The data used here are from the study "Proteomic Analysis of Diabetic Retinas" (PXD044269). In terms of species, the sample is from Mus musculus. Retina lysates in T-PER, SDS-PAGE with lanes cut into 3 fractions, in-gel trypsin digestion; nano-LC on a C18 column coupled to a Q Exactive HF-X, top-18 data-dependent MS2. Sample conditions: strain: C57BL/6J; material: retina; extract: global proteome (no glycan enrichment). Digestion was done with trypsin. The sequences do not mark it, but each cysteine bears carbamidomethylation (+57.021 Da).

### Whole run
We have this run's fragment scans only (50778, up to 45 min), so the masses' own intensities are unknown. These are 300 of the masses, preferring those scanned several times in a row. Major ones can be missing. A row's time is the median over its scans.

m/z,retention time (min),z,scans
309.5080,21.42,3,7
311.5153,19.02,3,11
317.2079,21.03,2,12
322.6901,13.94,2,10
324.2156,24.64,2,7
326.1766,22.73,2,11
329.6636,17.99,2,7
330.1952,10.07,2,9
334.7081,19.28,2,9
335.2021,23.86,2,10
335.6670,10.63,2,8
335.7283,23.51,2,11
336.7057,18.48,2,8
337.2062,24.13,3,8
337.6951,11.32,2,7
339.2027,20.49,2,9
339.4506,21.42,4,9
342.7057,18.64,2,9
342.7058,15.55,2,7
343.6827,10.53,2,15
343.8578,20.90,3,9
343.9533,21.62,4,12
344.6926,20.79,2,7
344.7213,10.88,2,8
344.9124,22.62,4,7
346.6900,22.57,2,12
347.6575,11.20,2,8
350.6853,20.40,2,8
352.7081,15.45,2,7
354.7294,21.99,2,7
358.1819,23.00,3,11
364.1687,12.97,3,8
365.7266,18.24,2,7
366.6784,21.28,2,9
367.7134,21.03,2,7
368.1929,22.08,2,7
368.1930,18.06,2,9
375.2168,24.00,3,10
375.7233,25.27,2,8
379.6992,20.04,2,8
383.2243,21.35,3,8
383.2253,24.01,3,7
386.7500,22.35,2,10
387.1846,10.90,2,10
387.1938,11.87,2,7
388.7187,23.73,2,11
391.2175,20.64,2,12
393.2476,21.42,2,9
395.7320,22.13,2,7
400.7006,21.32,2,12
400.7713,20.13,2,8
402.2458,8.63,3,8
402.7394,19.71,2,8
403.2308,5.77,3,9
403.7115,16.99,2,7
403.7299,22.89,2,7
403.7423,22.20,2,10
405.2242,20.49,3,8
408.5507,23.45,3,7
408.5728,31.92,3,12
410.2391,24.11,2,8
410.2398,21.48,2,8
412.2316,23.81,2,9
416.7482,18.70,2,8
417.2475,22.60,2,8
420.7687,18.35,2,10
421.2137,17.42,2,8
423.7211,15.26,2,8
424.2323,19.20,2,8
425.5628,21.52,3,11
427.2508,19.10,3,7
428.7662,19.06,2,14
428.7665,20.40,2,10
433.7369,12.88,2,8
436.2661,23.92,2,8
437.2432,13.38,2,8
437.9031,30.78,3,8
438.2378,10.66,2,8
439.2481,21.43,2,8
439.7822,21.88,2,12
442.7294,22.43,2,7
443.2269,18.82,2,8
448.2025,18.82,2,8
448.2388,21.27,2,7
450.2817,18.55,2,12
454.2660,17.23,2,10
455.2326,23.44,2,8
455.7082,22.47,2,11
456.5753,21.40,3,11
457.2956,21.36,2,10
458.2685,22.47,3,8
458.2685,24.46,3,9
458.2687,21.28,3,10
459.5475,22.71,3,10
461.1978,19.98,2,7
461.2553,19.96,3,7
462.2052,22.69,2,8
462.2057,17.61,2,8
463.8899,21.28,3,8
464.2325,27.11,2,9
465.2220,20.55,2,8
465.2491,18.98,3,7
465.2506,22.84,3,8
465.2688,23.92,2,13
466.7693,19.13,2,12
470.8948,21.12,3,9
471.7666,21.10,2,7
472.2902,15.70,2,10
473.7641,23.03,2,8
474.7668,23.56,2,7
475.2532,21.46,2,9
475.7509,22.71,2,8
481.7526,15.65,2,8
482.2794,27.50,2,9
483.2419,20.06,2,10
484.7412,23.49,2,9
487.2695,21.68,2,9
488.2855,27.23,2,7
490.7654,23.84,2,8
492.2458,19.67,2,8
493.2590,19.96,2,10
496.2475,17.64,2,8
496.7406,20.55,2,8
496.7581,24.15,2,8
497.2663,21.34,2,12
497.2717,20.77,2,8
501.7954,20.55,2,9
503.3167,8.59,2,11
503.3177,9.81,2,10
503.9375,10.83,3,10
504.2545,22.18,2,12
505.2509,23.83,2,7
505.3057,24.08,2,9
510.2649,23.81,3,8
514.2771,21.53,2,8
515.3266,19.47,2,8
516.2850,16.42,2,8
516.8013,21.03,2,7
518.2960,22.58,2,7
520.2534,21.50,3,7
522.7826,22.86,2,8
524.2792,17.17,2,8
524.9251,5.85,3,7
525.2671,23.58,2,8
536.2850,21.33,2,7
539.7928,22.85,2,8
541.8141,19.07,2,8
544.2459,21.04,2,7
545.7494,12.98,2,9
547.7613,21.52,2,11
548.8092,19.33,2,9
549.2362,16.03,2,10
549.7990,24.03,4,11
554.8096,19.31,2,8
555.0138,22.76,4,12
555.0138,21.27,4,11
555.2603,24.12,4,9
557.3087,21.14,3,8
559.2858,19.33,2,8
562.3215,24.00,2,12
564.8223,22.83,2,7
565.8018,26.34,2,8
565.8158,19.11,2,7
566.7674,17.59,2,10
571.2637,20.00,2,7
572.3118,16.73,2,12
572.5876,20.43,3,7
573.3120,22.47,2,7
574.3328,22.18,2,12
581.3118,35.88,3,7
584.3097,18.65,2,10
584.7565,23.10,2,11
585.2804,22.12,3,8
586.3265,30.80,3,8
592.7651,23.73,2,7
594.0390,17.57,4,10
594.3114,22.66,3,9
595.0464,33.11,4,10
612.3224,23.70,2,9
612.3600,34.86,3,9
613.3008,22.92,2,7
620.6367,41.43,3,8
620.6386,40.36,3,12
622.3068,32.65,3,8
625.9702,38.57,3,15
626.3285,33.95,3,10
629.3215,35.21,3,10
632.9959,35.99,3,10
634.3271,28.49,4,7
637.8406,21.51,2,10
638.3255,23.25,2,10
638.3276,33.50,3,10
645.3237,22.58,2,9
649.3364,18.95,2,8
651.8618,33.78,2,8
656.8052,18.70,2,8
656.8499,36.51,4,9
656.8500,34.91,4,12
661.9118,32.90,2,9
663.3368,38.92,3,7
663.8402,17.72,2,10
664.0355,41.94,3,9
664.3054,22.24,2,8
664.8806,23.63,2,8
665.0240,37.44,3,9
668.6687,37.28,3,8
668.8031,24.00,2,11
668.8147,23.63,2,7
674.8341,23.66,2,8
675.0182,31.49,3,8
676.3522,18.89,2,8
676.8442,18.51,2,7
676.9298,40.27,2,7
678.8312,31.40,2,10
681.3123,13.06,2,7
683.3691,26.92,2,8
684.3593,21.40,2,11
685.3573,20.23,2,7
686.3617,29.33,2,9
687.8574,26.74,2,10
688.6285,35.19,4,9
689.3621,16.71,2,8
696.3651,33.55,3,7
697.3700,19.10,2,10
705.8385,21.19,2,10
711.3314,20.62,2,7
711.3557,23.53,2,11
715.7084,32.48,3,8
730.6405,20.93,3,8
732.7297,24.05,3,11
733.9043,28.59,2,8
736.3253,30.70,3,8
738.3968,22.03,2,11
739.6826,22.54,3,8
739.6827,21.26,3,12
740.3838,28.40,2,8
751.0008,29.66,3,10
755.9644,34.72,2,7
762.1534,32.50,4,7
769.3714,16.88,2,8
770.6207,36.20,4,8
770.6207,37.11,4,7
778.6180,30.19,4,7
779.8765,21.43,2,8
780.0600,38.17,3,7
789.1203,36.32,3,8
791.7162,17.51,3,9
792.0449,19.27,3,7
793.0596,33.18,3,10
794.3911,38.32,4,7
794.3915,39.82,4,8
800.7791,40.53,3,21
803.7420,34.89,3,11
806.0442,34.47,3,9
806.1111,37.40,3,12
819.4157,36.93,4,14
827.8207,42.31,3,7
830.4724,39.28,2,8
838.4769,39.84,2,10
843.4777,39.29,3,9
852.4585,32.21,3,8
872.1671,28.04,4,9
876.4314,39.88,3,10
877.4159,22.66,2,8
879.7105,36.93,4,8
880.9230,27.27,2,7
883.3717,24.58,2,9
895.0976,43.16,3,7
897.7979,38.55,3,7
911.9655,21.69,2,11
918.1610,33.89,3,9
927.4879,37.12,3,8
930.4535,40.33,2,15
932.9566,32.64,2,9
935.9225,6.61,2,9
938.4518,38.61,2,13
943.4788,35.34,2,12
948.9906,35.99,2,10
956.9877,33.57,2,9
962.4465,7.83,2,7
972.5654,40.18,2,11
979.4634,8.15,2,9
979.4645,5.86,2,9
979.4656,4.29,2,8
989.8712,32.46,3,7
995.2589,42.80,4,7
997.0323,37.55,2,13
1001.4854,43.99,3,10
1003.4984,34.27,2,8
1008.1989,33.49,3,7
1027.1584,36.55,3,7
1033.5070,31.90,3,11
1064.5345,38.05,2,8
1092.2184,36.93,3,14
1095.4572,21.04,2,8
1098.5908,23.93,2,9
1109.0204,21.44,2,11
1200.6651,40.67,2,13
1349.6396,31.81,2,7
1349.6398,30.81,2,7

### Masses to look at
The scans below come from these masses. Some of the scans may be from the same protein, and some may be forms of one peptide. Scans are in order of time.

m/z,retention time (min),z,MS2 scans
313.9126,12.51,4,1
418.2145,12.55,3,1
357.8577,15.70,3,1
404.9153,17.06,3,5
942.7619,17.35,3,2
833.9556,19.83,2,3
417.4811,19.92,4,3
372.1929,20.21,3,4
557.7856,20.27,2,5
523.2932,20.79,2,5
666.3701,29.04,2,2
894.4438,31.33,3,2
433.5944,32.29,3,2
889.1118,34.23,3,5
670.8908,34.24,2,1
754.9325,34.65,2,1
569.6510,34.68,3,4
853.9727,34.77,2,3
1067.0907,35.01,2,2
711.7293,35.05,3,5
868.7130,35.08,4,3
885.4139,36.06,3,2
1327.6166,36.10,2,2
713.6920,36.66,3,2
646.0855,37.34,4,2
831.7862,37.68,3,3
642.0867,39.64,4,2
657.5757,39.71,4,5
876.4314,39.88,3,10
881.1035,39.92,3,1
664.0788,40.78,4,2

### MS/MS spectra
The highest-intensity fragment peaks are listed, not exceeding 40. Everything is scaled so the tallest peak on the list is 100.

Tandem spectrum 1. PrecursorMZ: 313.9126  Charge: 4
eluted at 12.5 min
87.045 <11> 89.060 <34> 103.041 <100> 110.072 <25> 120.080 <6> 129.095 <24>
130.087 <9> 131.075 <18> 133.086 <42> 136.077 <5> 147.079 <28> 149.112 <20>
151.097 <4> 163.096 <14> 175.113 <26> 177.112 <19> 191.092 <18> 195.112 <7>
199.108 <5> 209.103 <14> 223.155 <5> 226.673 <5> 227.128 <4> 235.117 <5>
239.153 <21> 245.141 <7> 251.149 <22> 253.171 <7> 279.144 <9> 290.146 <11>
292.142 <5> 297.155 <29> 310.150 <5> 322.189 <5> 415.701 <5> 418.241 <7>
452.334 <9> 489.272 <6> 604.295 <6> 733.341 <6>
Fragment assignments:
110.07 immonium H
245.14 y4^2+
290.15 y2
292.14 b3-H2O
310.15 b3
415.70 y7^2+
418.24 y3
489.27 y4
604.30 y5
733.34 y6
Proposed peptide: TAHIPEDAKDR
Est. probability: 0.90
Protein: Retinol-binding protein 3 (Rbp3, P49194)

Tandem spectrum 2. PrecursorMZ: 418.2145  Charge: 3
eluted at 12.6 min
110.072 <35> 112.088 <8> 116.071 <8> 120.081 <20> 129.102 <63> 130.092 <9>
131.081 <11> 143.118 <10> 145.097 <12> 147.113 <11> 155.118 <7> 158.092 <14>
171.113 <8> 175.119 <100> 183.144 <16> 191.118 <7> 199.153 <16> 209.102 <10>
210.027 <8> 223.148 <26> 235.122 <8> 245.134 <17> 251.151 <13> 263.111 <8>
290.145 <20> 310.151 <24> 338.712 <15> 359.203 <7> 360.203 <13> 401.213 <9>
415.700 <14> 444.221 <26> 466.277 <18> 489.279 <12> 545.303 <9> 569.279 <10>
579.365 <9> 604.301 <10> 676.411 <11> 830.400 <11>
Same neutral mass as scan 1, in a different charge state and at about the same time. The peaks in common include that scan's b3, y2, y4, y5 and y7^2+.
Fragment assignments:
110.07 immonium H
112.09 immonium R-NH3
145.10 a2
158.09 y1-NH3
175.12 y1
290.15 y2
310.15 b3
401.21 y3-NH3
415.70 y7^2+
489.28 y4
604.30 y5
830.40 y7
Proposed peptide: TAHIPEDAKDR
Est. probability: 0.99
Protein: Retinol-binding protein 3 (Rbp3, P49194)

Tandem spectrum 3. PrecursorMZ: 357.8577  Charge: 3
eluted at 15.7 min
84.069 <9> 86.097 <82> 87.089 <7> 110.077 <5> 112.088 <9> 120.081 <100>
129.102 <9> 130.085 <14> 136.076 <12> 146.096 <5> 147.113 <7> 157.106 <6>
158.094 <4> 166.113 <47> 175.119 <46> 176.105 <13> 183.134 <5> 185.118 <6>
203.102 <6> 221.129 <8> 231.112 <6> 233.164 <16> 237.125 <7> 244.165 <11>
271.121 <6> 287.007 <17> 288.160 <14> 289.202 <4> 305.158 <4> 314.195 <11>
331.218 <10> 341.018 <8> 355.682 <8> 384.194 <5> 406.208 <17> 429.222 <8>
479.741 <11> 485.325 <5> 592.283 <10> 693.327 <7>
Fragment assignments:
86.10 immonium L/I
112.09 immonium R-NH3
120.08 immonium F
136.08 immonium Y
157.11 y1-H2O
158.09 y1-NH3
166.11 y2^2+
175.12 y1
203.10 internal TT
233.16 a2
305.16 y4^2+
314.20 y2-NH3
331.22 y2
355.68 y5^2+
406.21 y6^2+
429.22 y3-NH3
479.74 y7^2+
592.28 y4-NH3
693.33 y5-NH3
Proposed peptide: LFTTYDRR
Est. probability: 0.98
Protein: Retinol-binding protein 3 (Rbp3, P49194)

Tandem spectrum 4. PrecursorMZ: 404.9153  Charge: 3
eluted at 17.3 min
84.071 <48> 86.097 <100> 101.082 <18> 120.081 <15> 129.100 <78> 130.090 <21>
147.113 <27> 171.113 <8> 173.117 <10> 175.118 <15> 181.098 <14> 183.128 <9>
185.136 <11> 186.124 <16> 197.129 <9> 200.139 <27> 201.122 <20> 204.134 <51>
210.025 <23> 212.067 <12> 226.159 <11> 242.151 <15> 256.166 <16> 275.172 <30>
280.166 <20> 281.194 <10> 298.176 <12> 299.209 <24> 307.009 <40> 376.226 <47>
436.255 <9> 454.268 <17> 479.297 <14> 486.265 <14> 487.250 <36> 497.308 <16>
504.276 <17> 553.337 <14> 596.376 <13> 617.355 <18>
Fragment assignments:
86.10 immonium L/I
147.11 y1
186.12 y2-H2O
197.13 internal VP
200.14 b2
201.12 internal TV
204.13 y2
242.15 internal LQ
275.17 y3
280.17 internal VPT-H2O
281.19 b3-H2O
298.18 internal VPT
299.21 b3
479.30 b5-H2O
486.27 y5-H2O
487.25 y5-NH3
497.31 b5
504.28 y5
596.38 b6
617.36 y6
Proposed peptide: AKVPTVLQTAGK
Est. probability: 0.99
Protein: Retinol-binding protein 3 (Rbp3, P49194)

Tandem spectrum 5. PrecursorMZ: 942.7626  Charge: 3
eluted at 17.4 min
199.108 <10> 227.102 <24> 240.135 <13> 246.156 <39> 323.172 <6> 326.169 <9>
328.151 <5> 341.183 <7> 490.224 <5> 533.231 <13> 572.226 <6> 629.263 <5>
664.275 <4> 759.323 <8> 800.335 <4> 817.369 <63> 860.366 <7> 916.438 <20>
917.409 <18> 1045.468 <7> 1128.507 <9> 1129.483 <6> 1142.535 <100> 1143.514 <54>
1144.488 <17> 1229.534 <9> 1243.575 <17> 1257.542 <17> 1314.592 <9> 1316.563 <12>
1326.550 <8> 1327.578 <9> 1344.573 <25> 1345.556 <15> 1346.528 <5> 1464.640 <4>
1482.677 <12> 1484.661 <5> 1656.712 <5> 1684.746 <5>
Fragment assignments:
199.11 internal TP
227.10 internal PE
240.14 internal PAA
246.16 y2
326.17 internal PEV
328.15 internal PET
341.18 internal PAAT
490.22 y4
533.23 b5
629.26 b12^2+
664.28 b13-NH3^2+
759.32 b7
800.34 y7-NH3
817.37 y7
860.37 b8
916.44 y8
917.41 b9
1045.47 y9
1128.51 b11
1142.54 y10
1229.53 a12
1243.58 y11
1257.54 b12
1314.59 y12
1316.56 a13
1326.55 b13-H2O
1344.57 b13
1684.75 b17
Proposed peptide: DSSSRPETGPNESPAATPEVPTEEDAR
Est. probability: 0.99
Protein: Retinol-binding protein 3 (Rbp3, P49194)

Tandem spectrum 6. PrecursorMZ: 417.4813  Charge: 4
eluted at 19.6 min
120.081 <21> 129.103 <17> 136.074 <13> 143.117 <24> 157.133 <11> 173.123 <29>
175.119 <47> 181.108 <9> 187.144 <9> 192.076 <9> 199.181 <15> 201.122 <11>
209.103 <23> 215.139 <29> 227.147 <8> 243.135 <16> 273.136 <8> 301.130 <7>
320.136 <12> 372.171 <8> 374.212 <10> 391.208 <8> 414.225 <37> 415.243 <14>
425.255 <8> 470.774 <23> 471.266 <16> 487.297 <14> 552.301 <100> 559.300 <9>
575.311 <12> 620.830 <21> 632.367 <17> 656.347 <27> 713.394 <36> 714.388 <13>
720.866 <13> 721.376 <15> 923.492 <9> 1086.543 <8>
Fragment assignments:
136.07 immonium Y
175.12 y1
181.11 internal AH-CO
199.18 a2
209.10 internal AH
215.14 internal LE-CO
243.14 internal LE
273.14 internal HY-CO
301.13 internal HY
374.21 y3
391.21 internal YAR
414.23 y10^3+
470.77 y8^2+
487.30 y4
552.30 y9^2+
620.83 y10^2+
656.35 y11^2+
713.39 y6
720.87 y12^2+
923.49 y8-NH3
Proposed peptide: LLEAHYARPEIAQR
Est. probability: 0.99
Protein: Retinol-binding protein 3 (Rbp3, P49194)

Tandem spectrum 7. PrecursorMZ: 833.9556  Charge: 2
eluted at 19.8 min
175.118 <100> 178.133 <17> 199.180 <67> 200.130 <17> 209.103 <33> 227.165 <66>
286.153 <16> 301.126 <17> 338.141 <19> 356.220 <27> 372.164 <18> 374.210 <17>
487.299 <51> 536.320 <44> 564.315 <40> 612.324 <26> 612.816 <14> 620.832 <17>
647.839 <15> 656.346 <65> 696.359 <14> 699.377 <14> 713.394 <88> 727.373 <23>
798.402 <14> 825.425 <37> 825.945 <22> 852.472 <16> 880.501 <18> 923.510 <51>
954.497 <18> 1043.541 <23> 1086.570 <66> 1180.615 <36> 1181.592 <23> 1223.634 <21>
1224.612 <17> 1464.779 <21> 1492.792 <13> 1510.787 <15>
Same neutral mass as scan 6, in a different charge state and at about the same time. Shared peaks include scan 6's y1, y3, y4, y6, y10^2+ and y11^2+.
Fragment assignments:
175.12 y1
199.18 a2
209.10 internal AH
286.15 y2-NH3
356.22 b3
372.16 internal AHY
374.21 y3
487.30 y4
536.32 a5
564.32 b5
612.32 y10-NH3^2+
620.83 y10^2+
647.84 y11-NH3^2+
656.35 y11^2+
696.36 y6-NH3
713.39 y6
727.37 b6
798.40 b7
852.47 y7-NH3
923.51 y8-NH3
954.50 b8
1086.57 y9-NH3
1180.62 b10
1223.63 y10-NH3
1492.79 b13
Proposed peptide: LLEAHYARPEIAQR
Est. probability: 0.99
Protein: Retinol-binding protein 3 (Rbp3, P49194)

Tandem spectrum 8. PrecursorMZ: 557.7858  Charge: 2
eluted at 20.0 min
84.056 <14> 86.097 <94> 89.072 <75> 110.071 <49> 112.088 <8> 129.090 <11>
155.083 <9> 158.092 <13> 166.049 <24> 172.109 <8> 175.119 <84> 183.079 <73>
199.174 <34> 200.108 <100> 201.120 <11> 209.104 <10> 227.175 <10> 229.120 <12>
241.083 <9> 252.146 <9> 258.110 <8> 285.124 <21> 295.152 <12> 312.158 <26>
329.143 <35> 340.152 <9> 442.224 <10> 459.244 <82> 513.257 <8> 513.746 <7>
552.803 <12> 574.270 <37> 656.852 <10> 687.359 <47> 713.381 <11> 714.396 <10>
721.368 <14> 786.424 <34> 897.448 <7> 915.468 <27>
Fragment assignments:
86.10 immonium L/I
110.07 immonium H
112.09 immonium R-NH3
158.09 y1-NH3
172.11 a2
175.12 y1
183.08 b2-NH3
229.12 internal EV
258.11 internal QE
295.15 y2-NH3
329.14 b3
442.22 y3-NH3
459.24 y3
513.26 y8-H2O^2+
513.75 y8-NH3^2+
574.27 y4
687.36 y5
786.42 y6
897.45 y7-H2O
915.47 y7
Proposed peptide: AQEVLDFHR
Est. probability: 0.99
Protein: Retinol-binding protein 3 (Rbp3, P49194)

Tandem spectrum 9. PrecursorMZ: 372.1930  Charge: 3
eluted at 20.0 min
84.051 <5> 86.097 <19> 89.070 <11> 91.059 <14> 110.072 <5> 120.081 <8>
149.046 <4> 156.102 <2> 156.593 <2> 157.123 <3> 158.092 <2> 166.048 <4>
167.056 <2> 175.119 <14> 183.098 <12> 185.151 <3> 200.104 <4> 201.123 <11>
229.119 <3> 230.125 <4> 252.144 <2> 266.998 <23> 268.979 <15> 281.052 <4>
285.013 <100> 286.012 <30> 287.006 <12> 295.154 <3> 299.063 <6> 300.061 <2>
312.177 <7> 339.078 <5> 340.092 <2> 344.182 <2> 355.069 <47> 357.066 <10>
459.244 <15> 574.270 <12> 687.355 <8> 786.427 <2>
The same neutral mass as scan 8, in a different charge state and at about the same time. Shared peaks include scan 8's y1, y3, y4, y5 and y6.
Fragment assignments:
86.10 immonium L/I
110.07 immonium H
120.08 immonium F
156.59 y2^2+
158.09 y1-NH3
175.12 y1
200.10 b2
230.13 y3^2+
295.15 y2-NH3
312.18 y2
344.18 y5^2+
459.24 y3
574.27 y4
687.36 y5
786.43 y6
Proposed peptide: AQEVLDFHR
Est. probability: 0.99
Protein: Retinol-binding protein 3 (Rbp3, P49194)

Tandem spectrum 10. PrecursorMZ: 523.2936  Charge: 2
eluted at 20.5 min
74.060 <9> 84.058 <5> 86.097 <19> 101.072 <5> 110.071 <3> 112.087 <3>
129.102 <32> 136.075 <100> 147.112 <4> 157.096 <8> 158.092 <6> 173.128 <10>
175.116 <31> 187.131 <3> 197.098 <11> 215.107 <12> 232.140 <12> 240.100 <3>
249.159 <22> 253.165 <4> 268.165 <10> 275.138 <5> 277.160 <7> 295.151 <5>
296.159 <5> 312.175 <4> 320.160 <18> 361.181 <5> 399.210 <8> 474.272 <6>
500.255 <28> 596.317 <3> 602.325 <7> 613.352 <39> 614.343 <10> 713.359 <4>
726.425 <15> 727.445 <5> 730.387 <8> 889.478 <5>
Fragment assignments:
74.06 immonium T
86.10 immonium L/I
110.07 immonium H
112.09 immonium R-NH3
129.10 a2
136.08 immonium Y
157.10 b2
158.09 y1-NH3
175.12 y1
295.15 y2-NH3
312.18 y2
320.16 b3
399.21 y3
500.26 y4
596.32 y5-NH3
613.35 y5
726.43 y6
889.48 y7
Proposed peptide: GVYLLTSHR
Est. probability: 0.99
Protein: Retinol-binding protein 3 (Rbp3, P49194)

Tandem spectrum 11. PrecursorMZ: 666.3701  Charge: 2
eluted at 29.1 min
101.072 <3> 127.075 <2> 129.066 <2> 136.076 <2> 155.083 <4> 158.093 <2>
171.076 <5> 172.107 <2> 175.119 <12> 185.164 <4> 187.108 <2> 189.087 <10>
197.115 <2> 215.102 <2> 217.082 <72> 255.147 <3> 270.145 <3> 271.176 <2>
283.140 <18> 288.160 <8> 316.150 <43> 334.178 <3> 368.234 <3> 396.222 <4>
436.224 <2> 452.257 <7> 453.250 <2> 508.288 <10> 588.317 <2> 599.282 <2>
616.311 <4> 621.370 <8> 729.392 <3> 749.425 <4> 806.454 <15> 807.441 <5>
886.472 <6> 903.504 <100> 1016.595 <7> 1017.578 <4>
Fragment assignments:
101.07 immonium Q
136.08 immonium Y
155.08 internal PG
158.09 y1-NH3
175.12 y1
187.11 internal DV-CO
189.09 a2
215.10 internal DV
217.08 b2
271.18 y2-NH3
283.14 internal PGQ
316.15 b3
334.18 internal LGY
396.22 internal LPGQ
452.26 y8^2+
508.29 y4
616.31 internal PGQLGY
621.37 y5
749.43 y6
806.45 y7
886.47 y8-NH3
903.50 y8
1016.60 y9
Proposed peptide: TDVLPGQLGYLR
Est. probability: 0.99
Protein: Retinol-binding protein 3 (Rbp3, P49194)

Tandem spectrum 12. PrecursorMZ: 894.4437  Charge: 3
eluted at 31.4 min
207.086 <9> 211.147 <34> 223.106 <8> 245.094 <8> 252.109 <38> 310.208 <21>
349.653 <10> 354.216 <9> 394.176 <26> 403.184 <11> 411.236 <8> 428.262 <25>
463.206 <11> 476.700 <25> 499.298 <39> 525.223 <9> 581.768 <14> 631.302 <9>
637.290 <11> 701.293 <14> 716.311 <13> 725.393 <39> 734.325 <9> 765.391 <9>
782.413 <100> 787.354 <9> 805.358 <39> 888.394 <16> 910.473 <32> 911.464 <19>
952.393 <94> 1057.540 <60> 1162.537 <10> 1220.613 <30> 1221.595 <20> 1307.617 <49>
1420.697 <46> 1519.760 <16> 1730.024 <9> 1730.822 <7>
Fragment assignments:
245.09 internal M(ox)P
252.11 b2
354.22 y3-NH3
394.18 b9-H2O^2+
403.18 b9^2+
411.24 y4-NH3
428.26 y4
463.21 b5
476.70 b10^2+
499.30 y5
525.22 b11^2+
581.77 b12^2+
631.30 b13^2+
716.31 b8-H2O
725.39 y7
734.33 b8
765.39 y8-NH3
782.41 y8
787.35 b9-H2O
805.36 b9
888.39 b10-CH4SO
910.47 y9
952.39 b10
1057.54 y10
1162.54 b12
1220.61 y11
Proposed peptide: HNPGGPSSAM(ox)PLVLSYFQGPEAGPVR
Est. probability: 0.99
Protein: Retinol-binding protein 3 (Rbp3, P49194)

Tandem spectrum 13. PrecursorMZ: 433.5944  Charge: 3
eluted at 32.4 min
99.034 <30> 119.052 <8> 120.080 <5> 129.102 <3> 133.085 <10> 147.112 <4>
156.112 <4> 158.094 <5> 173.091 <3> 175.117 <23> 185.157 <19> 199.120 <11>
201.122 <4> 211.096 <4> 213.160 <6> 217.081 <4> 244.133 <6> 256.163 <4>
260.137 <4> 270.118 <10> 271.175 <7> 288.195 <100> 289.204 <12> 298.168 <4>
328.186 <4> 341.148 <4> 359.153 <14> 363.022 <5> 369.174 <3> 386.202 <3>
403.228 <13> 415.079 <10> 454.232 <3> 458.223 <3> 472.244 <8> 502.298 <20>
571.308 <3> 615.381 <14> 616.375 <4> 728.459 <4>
Fragment assignments:
158.09 y1-NH3
175.12 y1
213.16 b2
256.16 internal AAL
271.18 y2-NH3
328.19 b3
359.15 internal DTAA
386.20 y3-NH3
403.23 y3
502.30 y4
571.31 b6
615.38 y5
728.46 y6
Proposed peptide: LVDTAALIVDLR
Est. probability: 0.99
Protein: Retinol-binding protein 3 (Rbp3, P49194)

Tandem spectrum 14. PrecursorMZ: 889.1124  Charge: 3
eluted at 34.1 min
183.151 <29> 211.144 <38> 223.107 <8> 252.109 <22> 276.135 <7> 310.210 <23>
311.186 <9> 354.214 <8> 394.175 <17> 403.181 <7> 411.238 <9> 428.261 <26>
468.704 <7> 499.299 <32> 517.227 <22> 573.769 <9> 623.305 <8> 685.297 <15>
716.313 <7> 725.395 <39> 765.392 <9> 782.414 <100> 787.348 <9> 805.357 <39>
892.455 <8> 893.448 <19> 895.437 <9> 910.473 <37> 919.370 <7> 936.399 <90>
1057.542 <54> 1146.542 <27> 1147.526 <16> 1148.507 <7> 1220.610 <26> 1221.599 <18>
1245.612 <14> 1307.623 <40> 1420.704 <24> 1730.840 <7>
Compared with scan 12, this peptide measures about 15.99 Da lighter. Recurring here: that scan's b9^2+, y4, y5, y7, y8, y9, y10 and y11. Moved by the same mass, divided by the ion's charge: scan 12's b10 to 936.40, b10^2+ to 468.70, b11^2+ to 517.23, b12 to 1146.54, b12^2+ to 573.77.
Fragment assignments:
183.15 internal PL-CO
211.14 internal PL
252.11 b2
276.14 internal FQ
310.21 internal PLV
354.21 y3-NH3
394.18 b9-H2O^2+
403.18 b9^2+
411.24 y4-NH3
428.26 y4
468.70 b10^2+
499.30 y5
517.23 b11^2+
573.77 b12^2+
623.31 b13^2+
716.31 b8-H2O
725.40 y7
765.39 y8-NH3
782.41 y8
787.35 b9-H2O
805.36 b9
892.46 y9-H2O
893.45 y9-NH3
910.47 y9
919.37 b10-NH3
936.40 b10
1057.54 y10
1146.54 b12
1220.61 y11
1245.61 b13
1307.62 y12
1420.70 y13
Proposed peptide: HNPGGPSSAMPLVLSYFQGPEAGPVR
Est. probability: 0.99
Protein: Retinol-binding protein 3 (Rbp3, P49194)

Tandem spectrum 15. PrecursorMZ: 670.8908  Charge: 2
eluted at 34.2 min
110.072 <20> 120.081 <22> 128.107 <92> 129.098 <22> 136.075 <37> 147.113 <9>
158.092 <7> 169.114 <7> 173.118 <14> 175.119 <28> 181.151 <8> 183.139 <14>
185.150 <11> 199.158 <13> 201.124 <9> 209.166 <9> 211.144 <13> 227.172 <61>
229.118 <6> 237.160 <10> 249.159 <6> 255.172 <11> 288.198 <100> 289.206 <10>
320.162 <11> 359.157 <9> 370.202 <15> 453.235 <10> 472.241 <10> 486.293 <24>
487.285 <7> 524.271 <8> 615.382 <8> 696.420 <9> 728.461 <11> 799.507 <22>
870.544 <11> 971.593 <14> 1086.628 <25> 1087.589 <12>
Against scan 13, this peptide measures about 42.01 Da heavier. The peaks in common include that scan's y1, y5 and y6. Shifted by that mass: scan 13's b2 to 255.17, b3 to 370.20.
Fragment assignments:
128.11 a1
158.09 y1-NH3
175.12 y1
201.12 internal DL-CO
227.17 a2
229.12 internal DL
237.16 b2-H2O
255.17 b2
288.20 y2
359.16 internal DTAA
370.20 b3
453.24 b4-H2O
486.29 y9^2+
524.27 b5-H2O
615.38 y5
728.46 y6
799.51 y7
870.54 y8
971.59 y9
1086.63 y10
Proposed peptide: (ac)-LVDTAALIVDLR
Est. probability: 0.85
Alternative assignments: anything else (0.15)
Protein: Retinol-binding protein 3 (Rbp3, P49194)

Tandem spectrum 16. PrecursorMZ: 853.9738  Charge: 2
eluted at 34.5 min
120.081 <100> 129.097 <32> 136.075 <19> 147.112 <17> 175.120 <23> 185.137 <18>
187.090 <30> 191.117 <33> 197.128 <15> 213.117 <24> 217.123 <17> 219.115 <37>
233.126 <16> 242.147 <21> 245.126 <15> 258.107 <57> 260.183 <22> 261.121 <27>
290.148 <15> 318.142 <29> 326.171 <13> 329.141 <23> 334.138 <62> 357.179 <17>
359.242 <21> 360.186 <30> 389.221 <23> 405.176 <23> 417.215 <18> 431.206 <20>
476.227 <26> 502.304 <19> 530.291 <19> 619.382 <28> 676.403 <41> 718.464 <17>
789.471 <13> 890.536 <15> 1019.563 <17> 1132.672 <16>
Fragment assignments:
120.08 immonium F
136.08 immonium Y
147.11 y1
191.12 a2
219.12 b2
258.11 internal ADA
261.12 internal PY
318.14 internal GPY
334.14 b3
357.18 internal DAAV
405.18 b4
417.22 internal GPYV
619.38 y5
676.40 y6
789.47 y7
890.54 y8
1019.56 y9
1132.67 y10
Proposed peptide: FADAAVLETLGPYVLK
Est. probability: 0.99
Protein: Retinol-binding protein 3 (Rbp3, P49194)

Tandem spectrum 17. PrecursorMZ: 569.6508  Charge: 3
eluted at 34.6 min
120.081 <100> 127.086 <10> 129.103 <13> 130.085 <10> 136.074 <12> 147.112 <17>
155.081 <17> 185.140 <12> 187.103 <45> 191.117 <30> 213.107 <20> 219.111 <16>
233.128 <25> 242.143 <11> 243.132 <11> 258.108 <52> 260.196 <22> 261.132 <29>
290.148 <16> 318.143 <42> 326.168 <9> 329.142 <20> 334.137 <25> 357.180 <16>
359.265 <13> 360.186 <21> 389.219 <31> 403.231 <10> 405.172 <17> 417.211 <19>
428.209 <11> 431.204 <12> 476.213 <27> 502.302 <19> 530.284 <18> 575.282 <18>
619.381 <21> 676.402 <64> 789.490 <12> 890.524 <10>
Same neutral mass as scan 16, in a different charge state and at about the same time. Recurring here: that scan's b2, b3, b4, y1, y5, y6, y7 and y8.
Fragment assignments:
120.08 immonium F
127.09 internal GP-CO
129.10 y1-H2O
130.09 y1-NH3
136.07 immonium Y
147.11 y1
155.08 internal GP
191.12 a2
219.11 b2
243.13 internal LE
258.11 internal ADA
260.20 y2
318.14 internal GPY
329.14 internal ADAA
334.14 b3
359.27 y3
405.17 b4
417.21 internal GPYV
476.21 b5
575.28 b6
619.38 y5
676.40 y6
789.49 y7
890.52 y8
Proposed peptide: FADAAVLETLGPYVLK
Est. probability: 0.99
Protein: Retinol-binding protein 3 (Rbp3, P49194)

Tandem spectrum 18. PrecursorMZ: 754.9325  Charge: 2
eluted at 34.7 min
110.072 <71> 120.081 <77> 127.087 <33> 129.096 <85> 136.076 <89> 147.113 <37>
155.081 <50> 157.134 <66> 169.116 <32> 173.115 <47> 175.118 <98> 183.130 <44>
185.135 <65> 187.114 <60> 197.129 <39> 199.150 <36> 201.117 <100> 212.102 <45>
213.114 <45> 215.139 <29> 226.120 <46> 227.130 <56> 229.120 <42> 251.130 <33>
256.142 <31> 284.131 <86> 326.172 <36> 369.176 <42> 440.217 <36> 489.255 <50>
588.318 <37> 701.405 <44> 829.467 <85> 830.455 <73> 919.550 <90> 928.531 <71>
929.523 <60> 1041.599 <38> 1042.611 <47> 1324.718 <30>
Fragment assignments:
157.13 a2
175.12 y1
489.26 y3
588.32 y4
701.41 y5
830.46 y6
929.52 y7
1042.61 y8
1324.72 y11
Proposed peptide: AIGPQLVQ(deam)LVWQR
Est. probability: 0.85
Alternative assignments: AIGPQ(deam)LVQLVWQR (0.05)
Too few site-determining ions to place the modification firmly.
Protein: Retinol-binding protein 3 (Rbp3, P49194)

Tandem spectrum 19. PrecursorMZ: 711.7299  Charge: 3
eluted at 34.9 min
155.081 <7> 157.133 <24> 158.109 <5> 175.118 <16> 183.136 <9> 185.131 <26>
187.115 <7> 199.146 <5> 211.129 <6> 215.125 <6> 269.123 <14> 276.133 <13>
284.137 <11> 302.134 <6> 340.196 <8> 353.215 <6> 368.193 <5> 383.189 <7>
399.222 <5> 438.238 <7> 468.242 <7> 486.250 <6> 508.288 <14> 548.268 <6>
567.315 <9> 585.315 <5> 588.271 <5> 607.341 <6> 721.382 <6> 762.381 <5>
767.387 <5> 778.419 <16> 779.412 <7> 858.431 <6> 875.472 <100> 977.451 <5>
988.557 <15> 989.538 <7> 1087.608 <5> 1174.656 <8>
Fragment assignments:
155.08 internal PG
157.13 a2
175.12 y1
185.13 b2
269.12 internal PGN
276.13 internal FQ
302.13 internal VDS
368.19 internal PGNV
399.22 b4
438.24 y8^2+
468.24 b5-H2O
486.25 b5
508.29 y4
567.32 b6-H2O
585.32 b6
778.42 y7
858.43 y8-NH3
875.47 y8
988.56 y9
1087.61 y10
1174.66 y11
Proposed peptide: ALVDSVFQVSVLPGNVGYLR
Est. probability: 0.99
Protein: Retinol-binding protein 3 (Rbp3, P49194)

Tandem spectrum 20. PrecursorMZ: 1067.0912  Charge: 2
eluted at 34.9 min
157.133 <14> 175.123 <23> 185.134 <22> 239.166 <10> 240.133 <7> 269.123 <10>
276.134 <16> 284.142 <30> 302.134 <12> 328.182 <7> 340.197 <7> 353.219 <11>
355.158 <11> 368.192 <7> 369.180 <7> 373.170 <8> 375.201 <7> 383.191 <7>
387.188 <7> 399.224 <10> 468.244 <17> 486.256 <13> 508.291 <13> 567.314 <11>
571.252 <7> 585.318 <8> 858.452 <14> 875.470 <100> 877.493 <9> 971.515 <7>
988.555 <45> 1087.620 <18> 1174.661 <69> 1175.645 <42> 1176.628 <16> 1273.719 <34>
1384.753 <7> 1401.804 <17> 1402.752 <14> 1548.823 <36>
Same neutral mass as scan 19, in a different charge state and at about the same time. Shared peaks include that scan's b4, b5, b6, y4, y8, y9, y10 and y11.
Fragment assignments:
157.13 a2
269.12 internal PGN
276.13 internal FQ
302.13 internal VDS
368.19 internal PGNV
375.20 internal VFQ
399.22 b4
468.24 b5-H2O
486.26 b5
508.29 y4
567.31 b6-H2O
585.32 b6
858.45 y8-NH3
875.47 y8
971.52 y9-NH3
988.56 y9
1087.62 y10
1174.66 y11
1273.72 y12
1384.75 y13-NH3
1401.80 y13
1548.82 y14
Proposed peptide: ALVDSVFQVSVLPGNVGYLR
Est. probability: 0.99
Protein: Retinol-binding protein 3 (Rbp3, P49194)

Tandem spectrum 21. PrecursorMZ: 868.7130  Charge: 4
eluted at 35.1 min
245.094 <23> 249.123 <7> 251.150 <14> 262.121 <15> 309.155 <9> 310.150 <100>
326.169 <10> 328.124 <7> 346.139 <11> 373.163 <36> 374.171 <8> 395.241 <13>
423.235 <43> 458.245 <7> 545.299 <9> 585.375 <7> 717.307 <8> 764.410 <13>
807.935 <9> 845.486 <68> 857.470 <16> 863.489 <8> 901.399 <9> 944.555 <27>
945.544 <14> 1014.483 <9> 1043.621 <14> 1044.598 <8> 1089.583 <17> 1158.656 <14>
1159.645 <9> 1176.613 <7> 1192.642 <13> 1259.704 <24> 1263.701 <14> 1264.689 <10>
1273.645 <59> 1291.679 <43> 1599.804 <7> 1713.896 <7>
Fragment assignments:
245.09 internal PM(ox)
251.15 internal HI
310.15 b3
326.17 internal PEV
395.24 a4
423.24 b4
545.30 y9^2+
717.31 internal PEVFED
764.41 y6
807.94 b15^2+
845.49 y7-H2O
857.47 b16^2+
863.49 y7
1089.58 y9
1176.61 y10
1273.65 y11
1713.90 b16
Proposed peptide: TAHIPEDAKDRIPGIVPM(ox)QIPSPEVFEDLIK
Est. probability: 0.90
Protein: Retinol-binding protein 3 (Rbp3, P49194)

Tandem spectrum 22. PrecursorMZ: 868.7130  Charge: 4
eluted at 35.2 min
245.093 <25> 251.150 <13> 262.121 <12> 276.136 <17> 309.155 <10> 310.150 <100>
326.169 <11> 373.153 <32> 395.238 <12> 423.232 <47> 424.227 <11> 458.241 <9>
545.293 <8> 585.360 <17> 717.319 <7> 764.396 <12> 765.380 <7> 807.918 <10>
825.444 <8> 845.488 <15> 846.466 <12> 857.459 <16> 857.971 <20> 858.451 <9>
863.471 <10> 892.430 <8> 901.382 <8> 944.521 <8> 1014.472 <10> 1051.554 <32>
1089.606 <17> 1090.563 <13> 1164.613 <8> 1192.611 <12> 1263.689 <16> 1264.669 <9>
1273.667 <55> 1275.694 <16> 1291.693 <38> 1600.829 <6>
The same precursor as scan 21 and at about the same time. The peaks in common include that scan's b3, b4, b15^2+, b16^2+, y7, y9^2+ and y11.
Fragment assignments:
310.15 b3
326.17 internal PEV
373.15 internal PM(ox)Q
395.24 a4
423.23 b4
545.29 y9^2+
807.92 b15^2+
845.49 y7-H2O
846.47 y7-NH3
857.46 b16^2+
863.47 y7
1273.67 y11
Proposed peptide: TAHIPEDAKDRIPGIVPM(ox)QIPSPEVFEDLIK
Est. probability: 0.60
Alternative assignments: anything else (0.40)
Protein: Retinol-binding protein 3 (Rbp3, P49194), if the peptide is right

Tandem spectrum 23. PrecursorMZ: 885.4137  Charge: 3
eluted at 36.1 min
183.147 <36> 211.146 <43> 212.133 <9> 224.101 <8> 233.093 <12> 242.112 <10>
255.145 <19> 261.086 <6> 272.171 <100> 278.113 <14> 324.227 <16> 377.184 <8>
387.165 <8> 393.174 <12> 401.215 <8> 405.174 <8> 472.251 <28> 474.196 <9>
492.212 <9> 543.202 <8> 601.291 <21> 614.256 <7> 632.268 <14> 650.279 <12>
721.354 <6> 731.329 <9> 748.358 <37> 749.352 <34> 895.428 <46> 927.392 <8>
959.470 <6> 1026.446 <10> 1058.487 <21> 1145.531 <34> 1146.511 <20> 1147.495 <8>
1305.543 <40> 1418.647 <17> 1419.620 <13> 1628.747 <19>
Fragment assignments:
224.10 internal PGS-H2O
242.11 internal PGS
255.15 y2-NH3
261.09 b2-NH3
272.17 y2
278.11 b2
324.23 internal PLL
401.22 y3
405.17 internal PGSY
472.25 y4
601.29 y5
731.33 y6-NH3
748.36 y6
895.43 y7
927.39 b9
1026.45 b10
1058.49 y8
1145.53 y9
1305.54 y10
1418.65 y11
1628.75 y13
Proposed peptide: YNPGSYSSAVPLLCSYFFEAEPR
Est. probability: 0.99
Protein: Retinol-binding protein 3 (Rbp3, P49194)

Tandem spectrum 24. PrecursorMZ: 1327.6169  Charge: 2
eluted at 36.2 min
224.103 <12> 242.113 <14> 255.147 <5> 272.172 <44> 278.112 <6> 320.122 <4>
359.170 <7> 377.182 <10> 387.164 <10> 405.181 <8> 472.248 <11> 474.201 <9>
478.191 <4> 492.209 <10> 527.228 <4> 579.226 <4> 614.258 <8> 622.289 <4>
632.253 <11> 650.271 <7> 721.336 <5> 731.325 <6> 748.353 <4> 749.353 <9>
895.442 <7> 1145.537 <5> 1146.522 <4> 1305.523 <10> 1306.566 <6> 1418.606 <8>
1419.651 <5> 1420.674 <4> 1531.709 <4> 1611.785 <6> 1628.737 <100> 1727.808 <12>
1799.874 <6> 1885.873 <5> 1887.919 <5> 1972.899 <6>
Same neutral mass as scan 23, at another charge and at about the same time. The peaks in common include that scan's b2, y2, y4, y6, y7, y9, y10 and y13.
Fragment assignments:
224.10 internal PGS-H2O
242.11 internal PGS
255.15 y2-NH3
272.17 y2
278.11 b2
472.25 y4
492.21 internal PGSYS
731.33 y6-NH3
748.35 y6
895.44 y7
1145.54 y9
1305.52 y10
1418.61 y11
1531.71 y12
1628.74 y13
1727.81 y14
1885.87 y16
1972.90 y17
Proposed peptide: YNPGSYSSAVPLLCSYFFEAEPR
Est. probability: 0.90
Protein: Retinol-binding protein 3 (Rbp3, P49194)

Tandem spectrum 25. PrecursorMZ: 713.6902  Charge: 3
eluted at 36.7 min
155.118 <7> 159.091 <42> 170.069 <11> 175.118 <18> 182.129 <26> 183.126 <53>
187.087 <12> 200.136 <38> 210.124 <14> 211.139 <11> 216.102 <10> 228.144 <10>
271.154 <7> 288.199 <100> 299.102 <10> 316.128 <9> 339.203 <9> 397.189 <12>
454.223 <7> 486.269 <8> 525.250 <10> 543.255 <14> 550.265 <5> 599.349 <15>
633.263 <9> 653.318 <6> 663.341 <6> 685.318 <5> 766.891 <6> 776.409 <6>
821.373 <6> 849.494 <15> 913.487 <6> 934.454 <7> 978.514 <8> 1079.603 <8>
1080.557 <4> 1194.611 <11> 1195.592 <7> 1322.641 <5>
Fragment assignments:
159.09 immonium W
175.12 y1
200.14 a2
210.12 b2-H2O
288.20 y2
316.13 internal WE
339.20 internal PLQ
397.19 b3-NH3
525.25 b4-H2O
543.26 b4
550.27 y4
599.35 y5-CH4SO
663.34 y5
685.32 y11-NH3^2+
849.49 y7-CH4SO
913.49 y7
1194.61 y10-CH4SO
Proposed peptide: QVWEPLQDTEHLIM(ox)DLR
Est. probability: 0.90
Protein: Retinol-binding protein 3 (Rbp3, P49194)

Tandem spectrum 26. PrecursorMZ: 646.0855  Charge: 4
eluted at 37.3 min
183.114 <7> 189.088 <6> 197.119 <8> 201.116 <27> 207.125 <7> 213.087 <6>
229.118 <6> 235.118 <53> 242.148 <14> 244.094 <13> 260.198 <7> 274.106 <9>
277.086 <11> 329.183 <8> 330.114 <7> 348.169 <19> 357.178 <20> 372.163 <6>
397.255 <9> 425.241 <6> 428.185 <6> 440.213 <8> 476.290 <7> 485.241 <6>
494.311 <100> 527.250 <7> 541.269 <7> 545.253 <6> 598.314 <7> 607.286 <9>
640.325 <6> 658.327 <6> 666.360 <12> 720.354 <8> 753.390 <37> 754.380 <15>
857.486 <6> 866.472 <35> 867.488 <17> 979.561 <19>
Fragment assignments:
183.11 b2-H2O
189.09 internal TS
207.13 internal PH-CO
213.09 internal DP
229.12 internal DL
235.12 internal PH
242.15 internal LQ
244.09 internal GAD
260.20 y2
274.11 internal SEG
277.09 internal EM(ox)
357.18 internal DLQ
397.26 y3
494.31 y4
527.25 b6-H2O
545.25 b6
640.33 b7-H2O
666.36 y6
753.39 y7
866.47 y8
979.56 y9
Proposed peptide: VTSEGALAEM(ox)LGADLQILSGDPHLK
Est. probability: 0.90
Protein: Retinol-binding protein 3 (Rbp3, P49194)

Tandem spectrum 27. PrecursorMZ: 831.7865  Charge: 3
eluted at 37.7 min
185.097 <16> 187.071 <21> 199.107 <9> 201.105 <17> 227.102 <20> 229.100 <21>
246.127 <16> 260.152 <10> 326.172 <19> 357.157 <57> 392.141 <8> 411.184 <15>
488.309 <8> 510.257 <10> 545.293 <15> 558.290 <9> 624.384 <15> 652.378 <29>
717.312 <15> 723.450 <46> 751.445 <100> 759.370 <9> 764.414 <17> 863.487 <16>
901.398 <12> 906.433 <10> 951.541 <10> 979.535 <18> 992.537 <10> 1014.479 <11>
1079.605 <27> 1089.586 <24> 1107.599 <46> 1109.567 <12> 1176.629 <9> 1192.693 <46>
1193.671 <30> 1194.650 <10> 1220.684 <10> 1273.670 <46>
Compared with scan 21, this peptide measures about 978.49 Da lighter. Shared peaks include scan 21's y6, y7, y9, y9^2+, y10 and y11.
Fragment assignments:
199.11 internal PE-CO
201.11 internal PM-CO
227.10 internal PE
229.10 internal PM
326.17 internal PEV
357.16 internal PMQ
488.31 y4
510.26 internal PSPEV
545.29 y9^2+
624.38 a6
652.38 b6
717.31 internal PEVFED
723.45 a7
751.45 b7
764.41 y6
863.49 y7
951.54 a9
979.54 b9
992.54 y8
1079.61 a10
1089.59 y9
1107.60 b10
1176.63 y10
1192.69 a11
1220.68 b11
1273.67 y11
Proposed peptide: DRIPGIVPMQIPSPEVFEDLIK
Est. probability: 0.99
Protein: Retinol-binding protein 3 (Rbp3, P49194)

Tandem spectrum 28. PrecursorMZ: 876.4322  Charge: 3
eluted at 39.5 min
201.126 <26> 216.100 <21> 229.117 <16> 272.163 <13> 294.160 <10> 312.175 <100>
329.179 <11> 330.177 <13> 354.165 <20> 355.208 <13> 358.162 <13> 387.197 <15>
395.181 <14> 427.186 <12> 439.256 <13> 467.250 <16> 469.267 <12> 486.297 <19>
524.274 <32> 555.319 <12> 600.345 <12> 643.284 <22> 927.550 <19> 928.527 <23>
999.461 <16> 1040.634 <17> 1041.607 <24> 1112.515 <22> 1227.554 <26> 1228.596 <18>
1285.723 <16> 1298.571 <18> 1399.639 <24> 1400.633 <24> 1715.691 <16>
Fragment assignments:
272.16 b3
312.18 y2
329.18 internal SQL
358.16 internal DLE
427.19 y7-H2O^2+
643.28 y5
999.46 y8
1112.52 y9
1227.55 y10
1399.64 y12
1400.63 y12 isotope
Proposed peptide: TAVDLESLASQLTADLQEVSEDHR
Est. probability: 0.90
Protein: Retinol-binding protein 3 (Rbp3, P49194)

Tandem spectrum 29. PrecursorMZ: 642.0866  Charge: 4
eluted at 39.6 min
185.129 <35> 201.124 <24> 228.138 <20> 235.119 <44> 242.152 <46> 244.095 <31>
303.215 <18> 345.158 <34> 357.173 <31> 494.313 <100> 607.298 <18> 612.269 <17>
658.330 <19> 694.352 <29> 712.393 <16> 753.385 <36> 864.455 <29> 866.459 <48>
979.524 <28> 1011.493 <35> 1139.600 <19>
Compared with scan 26, the neutral mass is about 16.00 Da lighter. Shared peaks include that scan's y4, y7 and y8.
Fragment assignments:
201.12 b2
242.15 internal GAL
494.31 y4
658.33 b7
753.39 y7
866.46 y8
1139.60 y22^2+
Proposed peptide: VTSEGALAEMLGADLQILSGDPHLK
Est. probability: 0.90
Protein: Retinol-binding protein 3 (Rbp3, P49194)

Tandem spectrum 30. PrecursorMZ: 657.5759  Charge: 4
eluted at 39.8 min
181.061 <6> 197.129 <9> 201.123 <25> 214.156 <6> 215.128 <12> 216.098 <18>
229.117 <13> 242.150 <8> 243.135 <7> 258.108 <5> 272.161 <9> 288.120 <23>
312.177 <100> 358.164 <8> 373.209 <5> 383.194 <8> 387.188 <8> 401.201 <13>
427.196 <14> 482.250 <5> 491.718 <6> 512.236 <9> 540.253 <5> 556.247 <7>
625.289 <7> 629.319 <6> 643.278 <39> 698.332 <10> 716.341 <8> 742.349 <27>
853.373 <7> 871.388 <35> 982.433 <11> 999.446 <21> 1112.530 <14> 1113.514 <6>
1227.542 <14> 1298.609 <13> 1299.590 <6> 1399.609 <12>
Same neutral mass as scan 28, in a different charge state and at about the same time. The peaks in common include that scan's b3, y2, y5, y8, y9 and y10.
Fragment assignments:
201.12 internal SL
214.16 internal QL-CO
216.10 internal SQ
229.12 internal DL
242.15 internal QL
243.14 internal LE
258.11 internal QE
272.16 b3
288.12 internal TAD
312.18 y2
387.19 b4
401.20 internal ESLA
427.20 y3
491.72 y8-NH3^2+
556.25 y4
629.32 b6
643.28 y5
698.33 b7-H2O
716.34 b7
742.35 y6
853.37 y7-H2O
871.39 y7
982.43 y8-NH3
999.45 y8
1112.53 y9
1227.54 y10
1298.61 y11
Proposed peptide: TAVDLESLASQLTADLQEVSEDHR
Est. probability: 0.98
Protein: Retinol-binding protein 3 (Rbp3, P49194)

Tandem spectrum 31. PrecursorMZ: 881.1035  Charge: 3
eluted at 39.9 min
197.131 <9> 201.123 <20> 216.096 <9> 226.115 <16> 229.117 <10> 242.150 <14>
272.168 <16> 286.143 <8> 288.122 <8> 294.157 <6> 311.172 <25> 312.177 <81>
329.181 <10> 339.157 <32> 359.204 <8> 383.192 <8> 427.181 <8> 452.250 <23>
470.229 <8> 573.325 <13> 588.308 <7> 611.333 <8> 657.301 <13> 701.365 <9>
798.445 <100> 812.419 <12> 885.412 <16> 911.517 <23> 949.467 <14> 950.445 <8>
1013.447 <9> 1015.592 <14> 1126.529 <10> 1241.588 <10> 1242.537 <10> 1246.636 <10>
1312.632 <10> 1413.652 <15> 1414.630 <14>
Fragment assignments:
286.14 internal AVD
288.12 internal TAD
311.17 internal SQL-H2O
312.18 y2
329.18 internal SQL
657.30 y5
885.41 y7
1013.45 y8
1126.53 y9
1241.59 y10
1312.63 y11
1413.65 y12
Proposed peptide: TAVDLESLASQLTADLQEVSE(me)DHR
Est. probability: 0.35
Alternative assignments: anything else (0.65)
Protein: Retinol-binding protein 3 (Rbp3, P49194), if the peptide is right

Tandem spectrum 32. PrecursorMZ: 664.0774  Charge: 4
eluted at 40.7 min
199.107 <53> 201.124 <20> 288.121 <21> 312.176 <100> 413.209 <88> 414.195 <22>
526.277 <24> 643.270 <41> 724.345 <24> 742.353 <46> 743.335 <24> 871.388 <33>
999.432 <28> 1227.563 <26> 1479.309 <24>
Fragment assignments:
199.11 b2
201.12 internal SL
312.18 y2
413.21 b4
526.28 b5
643.27 y5
724.35 b7-H2O
742.35 b7
871.39 y7
999.43 y8
1227.56 y10
Proposed peptide: (+26)-TAVDLESLASQLTADLQEVSEDHR
Est. probability: 0.40
Alternative assignments: anything else (0.60)
Protein: Retinol-binding protein 3 (Rbp3, P49194), if the peptide is right

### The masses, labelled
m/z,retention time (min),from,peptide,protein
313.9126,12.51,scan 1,TAHIPEDAKDR,Rbp3
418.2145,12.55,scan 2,TAHIPEDAKDR,Rbp3
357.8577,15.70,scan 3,LFTTYDRR,Rbp3
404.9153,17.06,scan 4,AKVPTVLQTAGK,Rbp3
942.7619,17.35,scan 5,DSSSRPETGPNESPAATPEVPTEEDAR,Rbp3
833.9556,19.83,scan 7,LLEAHYARPEIAQR,Rbp3
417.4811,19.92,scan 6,LLEAHYARPEIAQR,Rbp3
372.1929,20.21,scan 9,AQEVLDFHR,Rbp3
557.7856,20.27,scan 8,AQEVLDFHR,Rbp3
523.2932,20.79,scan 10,GVYLLTSHR,Rbp3
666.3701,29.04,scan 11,TDVLPGQLGYLR,Rbp3
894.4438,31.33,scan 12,HNPGGPSSAM(ox)PLVLSYFQGPEAGPVR,Rbp3
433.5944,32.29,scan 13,LVDTAALIVDLR,Rbp3
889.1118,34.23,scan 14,HNPGGPSSAMPLVLSYFQGPEAGPVR,Rbp3
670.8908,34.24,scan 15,(ac)-LVDTAALIVDLR,Rbp3
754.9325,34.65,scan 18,AIGPQLVQ(deam)LVWQR (site uncertain),Rbp3
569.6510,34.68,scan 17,FADAAVLETLGPYVLK,Rbp3
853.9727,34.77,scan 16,FADAAVLETLGPYVLK,Rbp3
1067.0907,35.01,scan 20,ALVDSVFQVSVLPGNVGYLR,Rbp3
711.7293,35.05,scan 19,ALVDSVFQVSVLPGNVGYLR,Rbp3
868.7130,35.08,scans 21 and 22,TAHIPEDAKDRIPGIVPM(ox)QIPSPEVFEDLIK,Rbp3
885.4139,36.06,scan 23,YNPGSYSSAVPLLCSYFFEAEPR,Rbp3
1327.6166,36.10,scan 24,YNPGSYSSAVPLLCSYFFEAEPR,Rbp3
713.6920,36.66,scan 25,QVWEPLQDTEHLIM(ox)DLR,Rbp3
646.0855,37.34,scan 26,VTSEGALAEM(ox)LGADLQILSGDPHLK,Rbp3
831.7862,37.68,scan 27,DRIPGIVPMQIPSPEVFEDLIK,Rbp3
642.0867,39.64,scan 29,VTSEGALAEMLGADLQILSGDPHLK,Rbp3
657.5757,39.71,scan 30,TAVDLESLASQLTADLQEVSEDHR,Rbp3
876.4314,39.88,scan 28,TAVDLESLASQLTADLQEVSEDHR,Rbp3
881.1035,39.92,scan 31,TAVDLESLASQLTADLQEVSE(me)DHR (only a guess),"Rbp3, if the peptide is right"
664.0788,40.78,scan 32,(+26)-TAVDLESLASQLTADLQEVSEDHR (only a guess),"Rbp3, if the peptide is right"

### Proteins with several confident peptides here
- Scans 1, 2, 3, 4, 5, 6, 7, 8, 9, 10, 11, 12, 13, 14, 15, 16, 17, 18, 19, 20, 21, 23, 24, 25, 26, 27, 28, 29 and 30: 19 peptides of Retinol-binding protein 3 (Rbp3, P49194). These scans cover residues 394-420, 422-441, 445-511, 534-542, 624-632, 644-657, 673-696, 734-745, 757-804, 933-944 and 973-1028 of its 1234 residues. Scans 22, 31 and 32 may belong here too.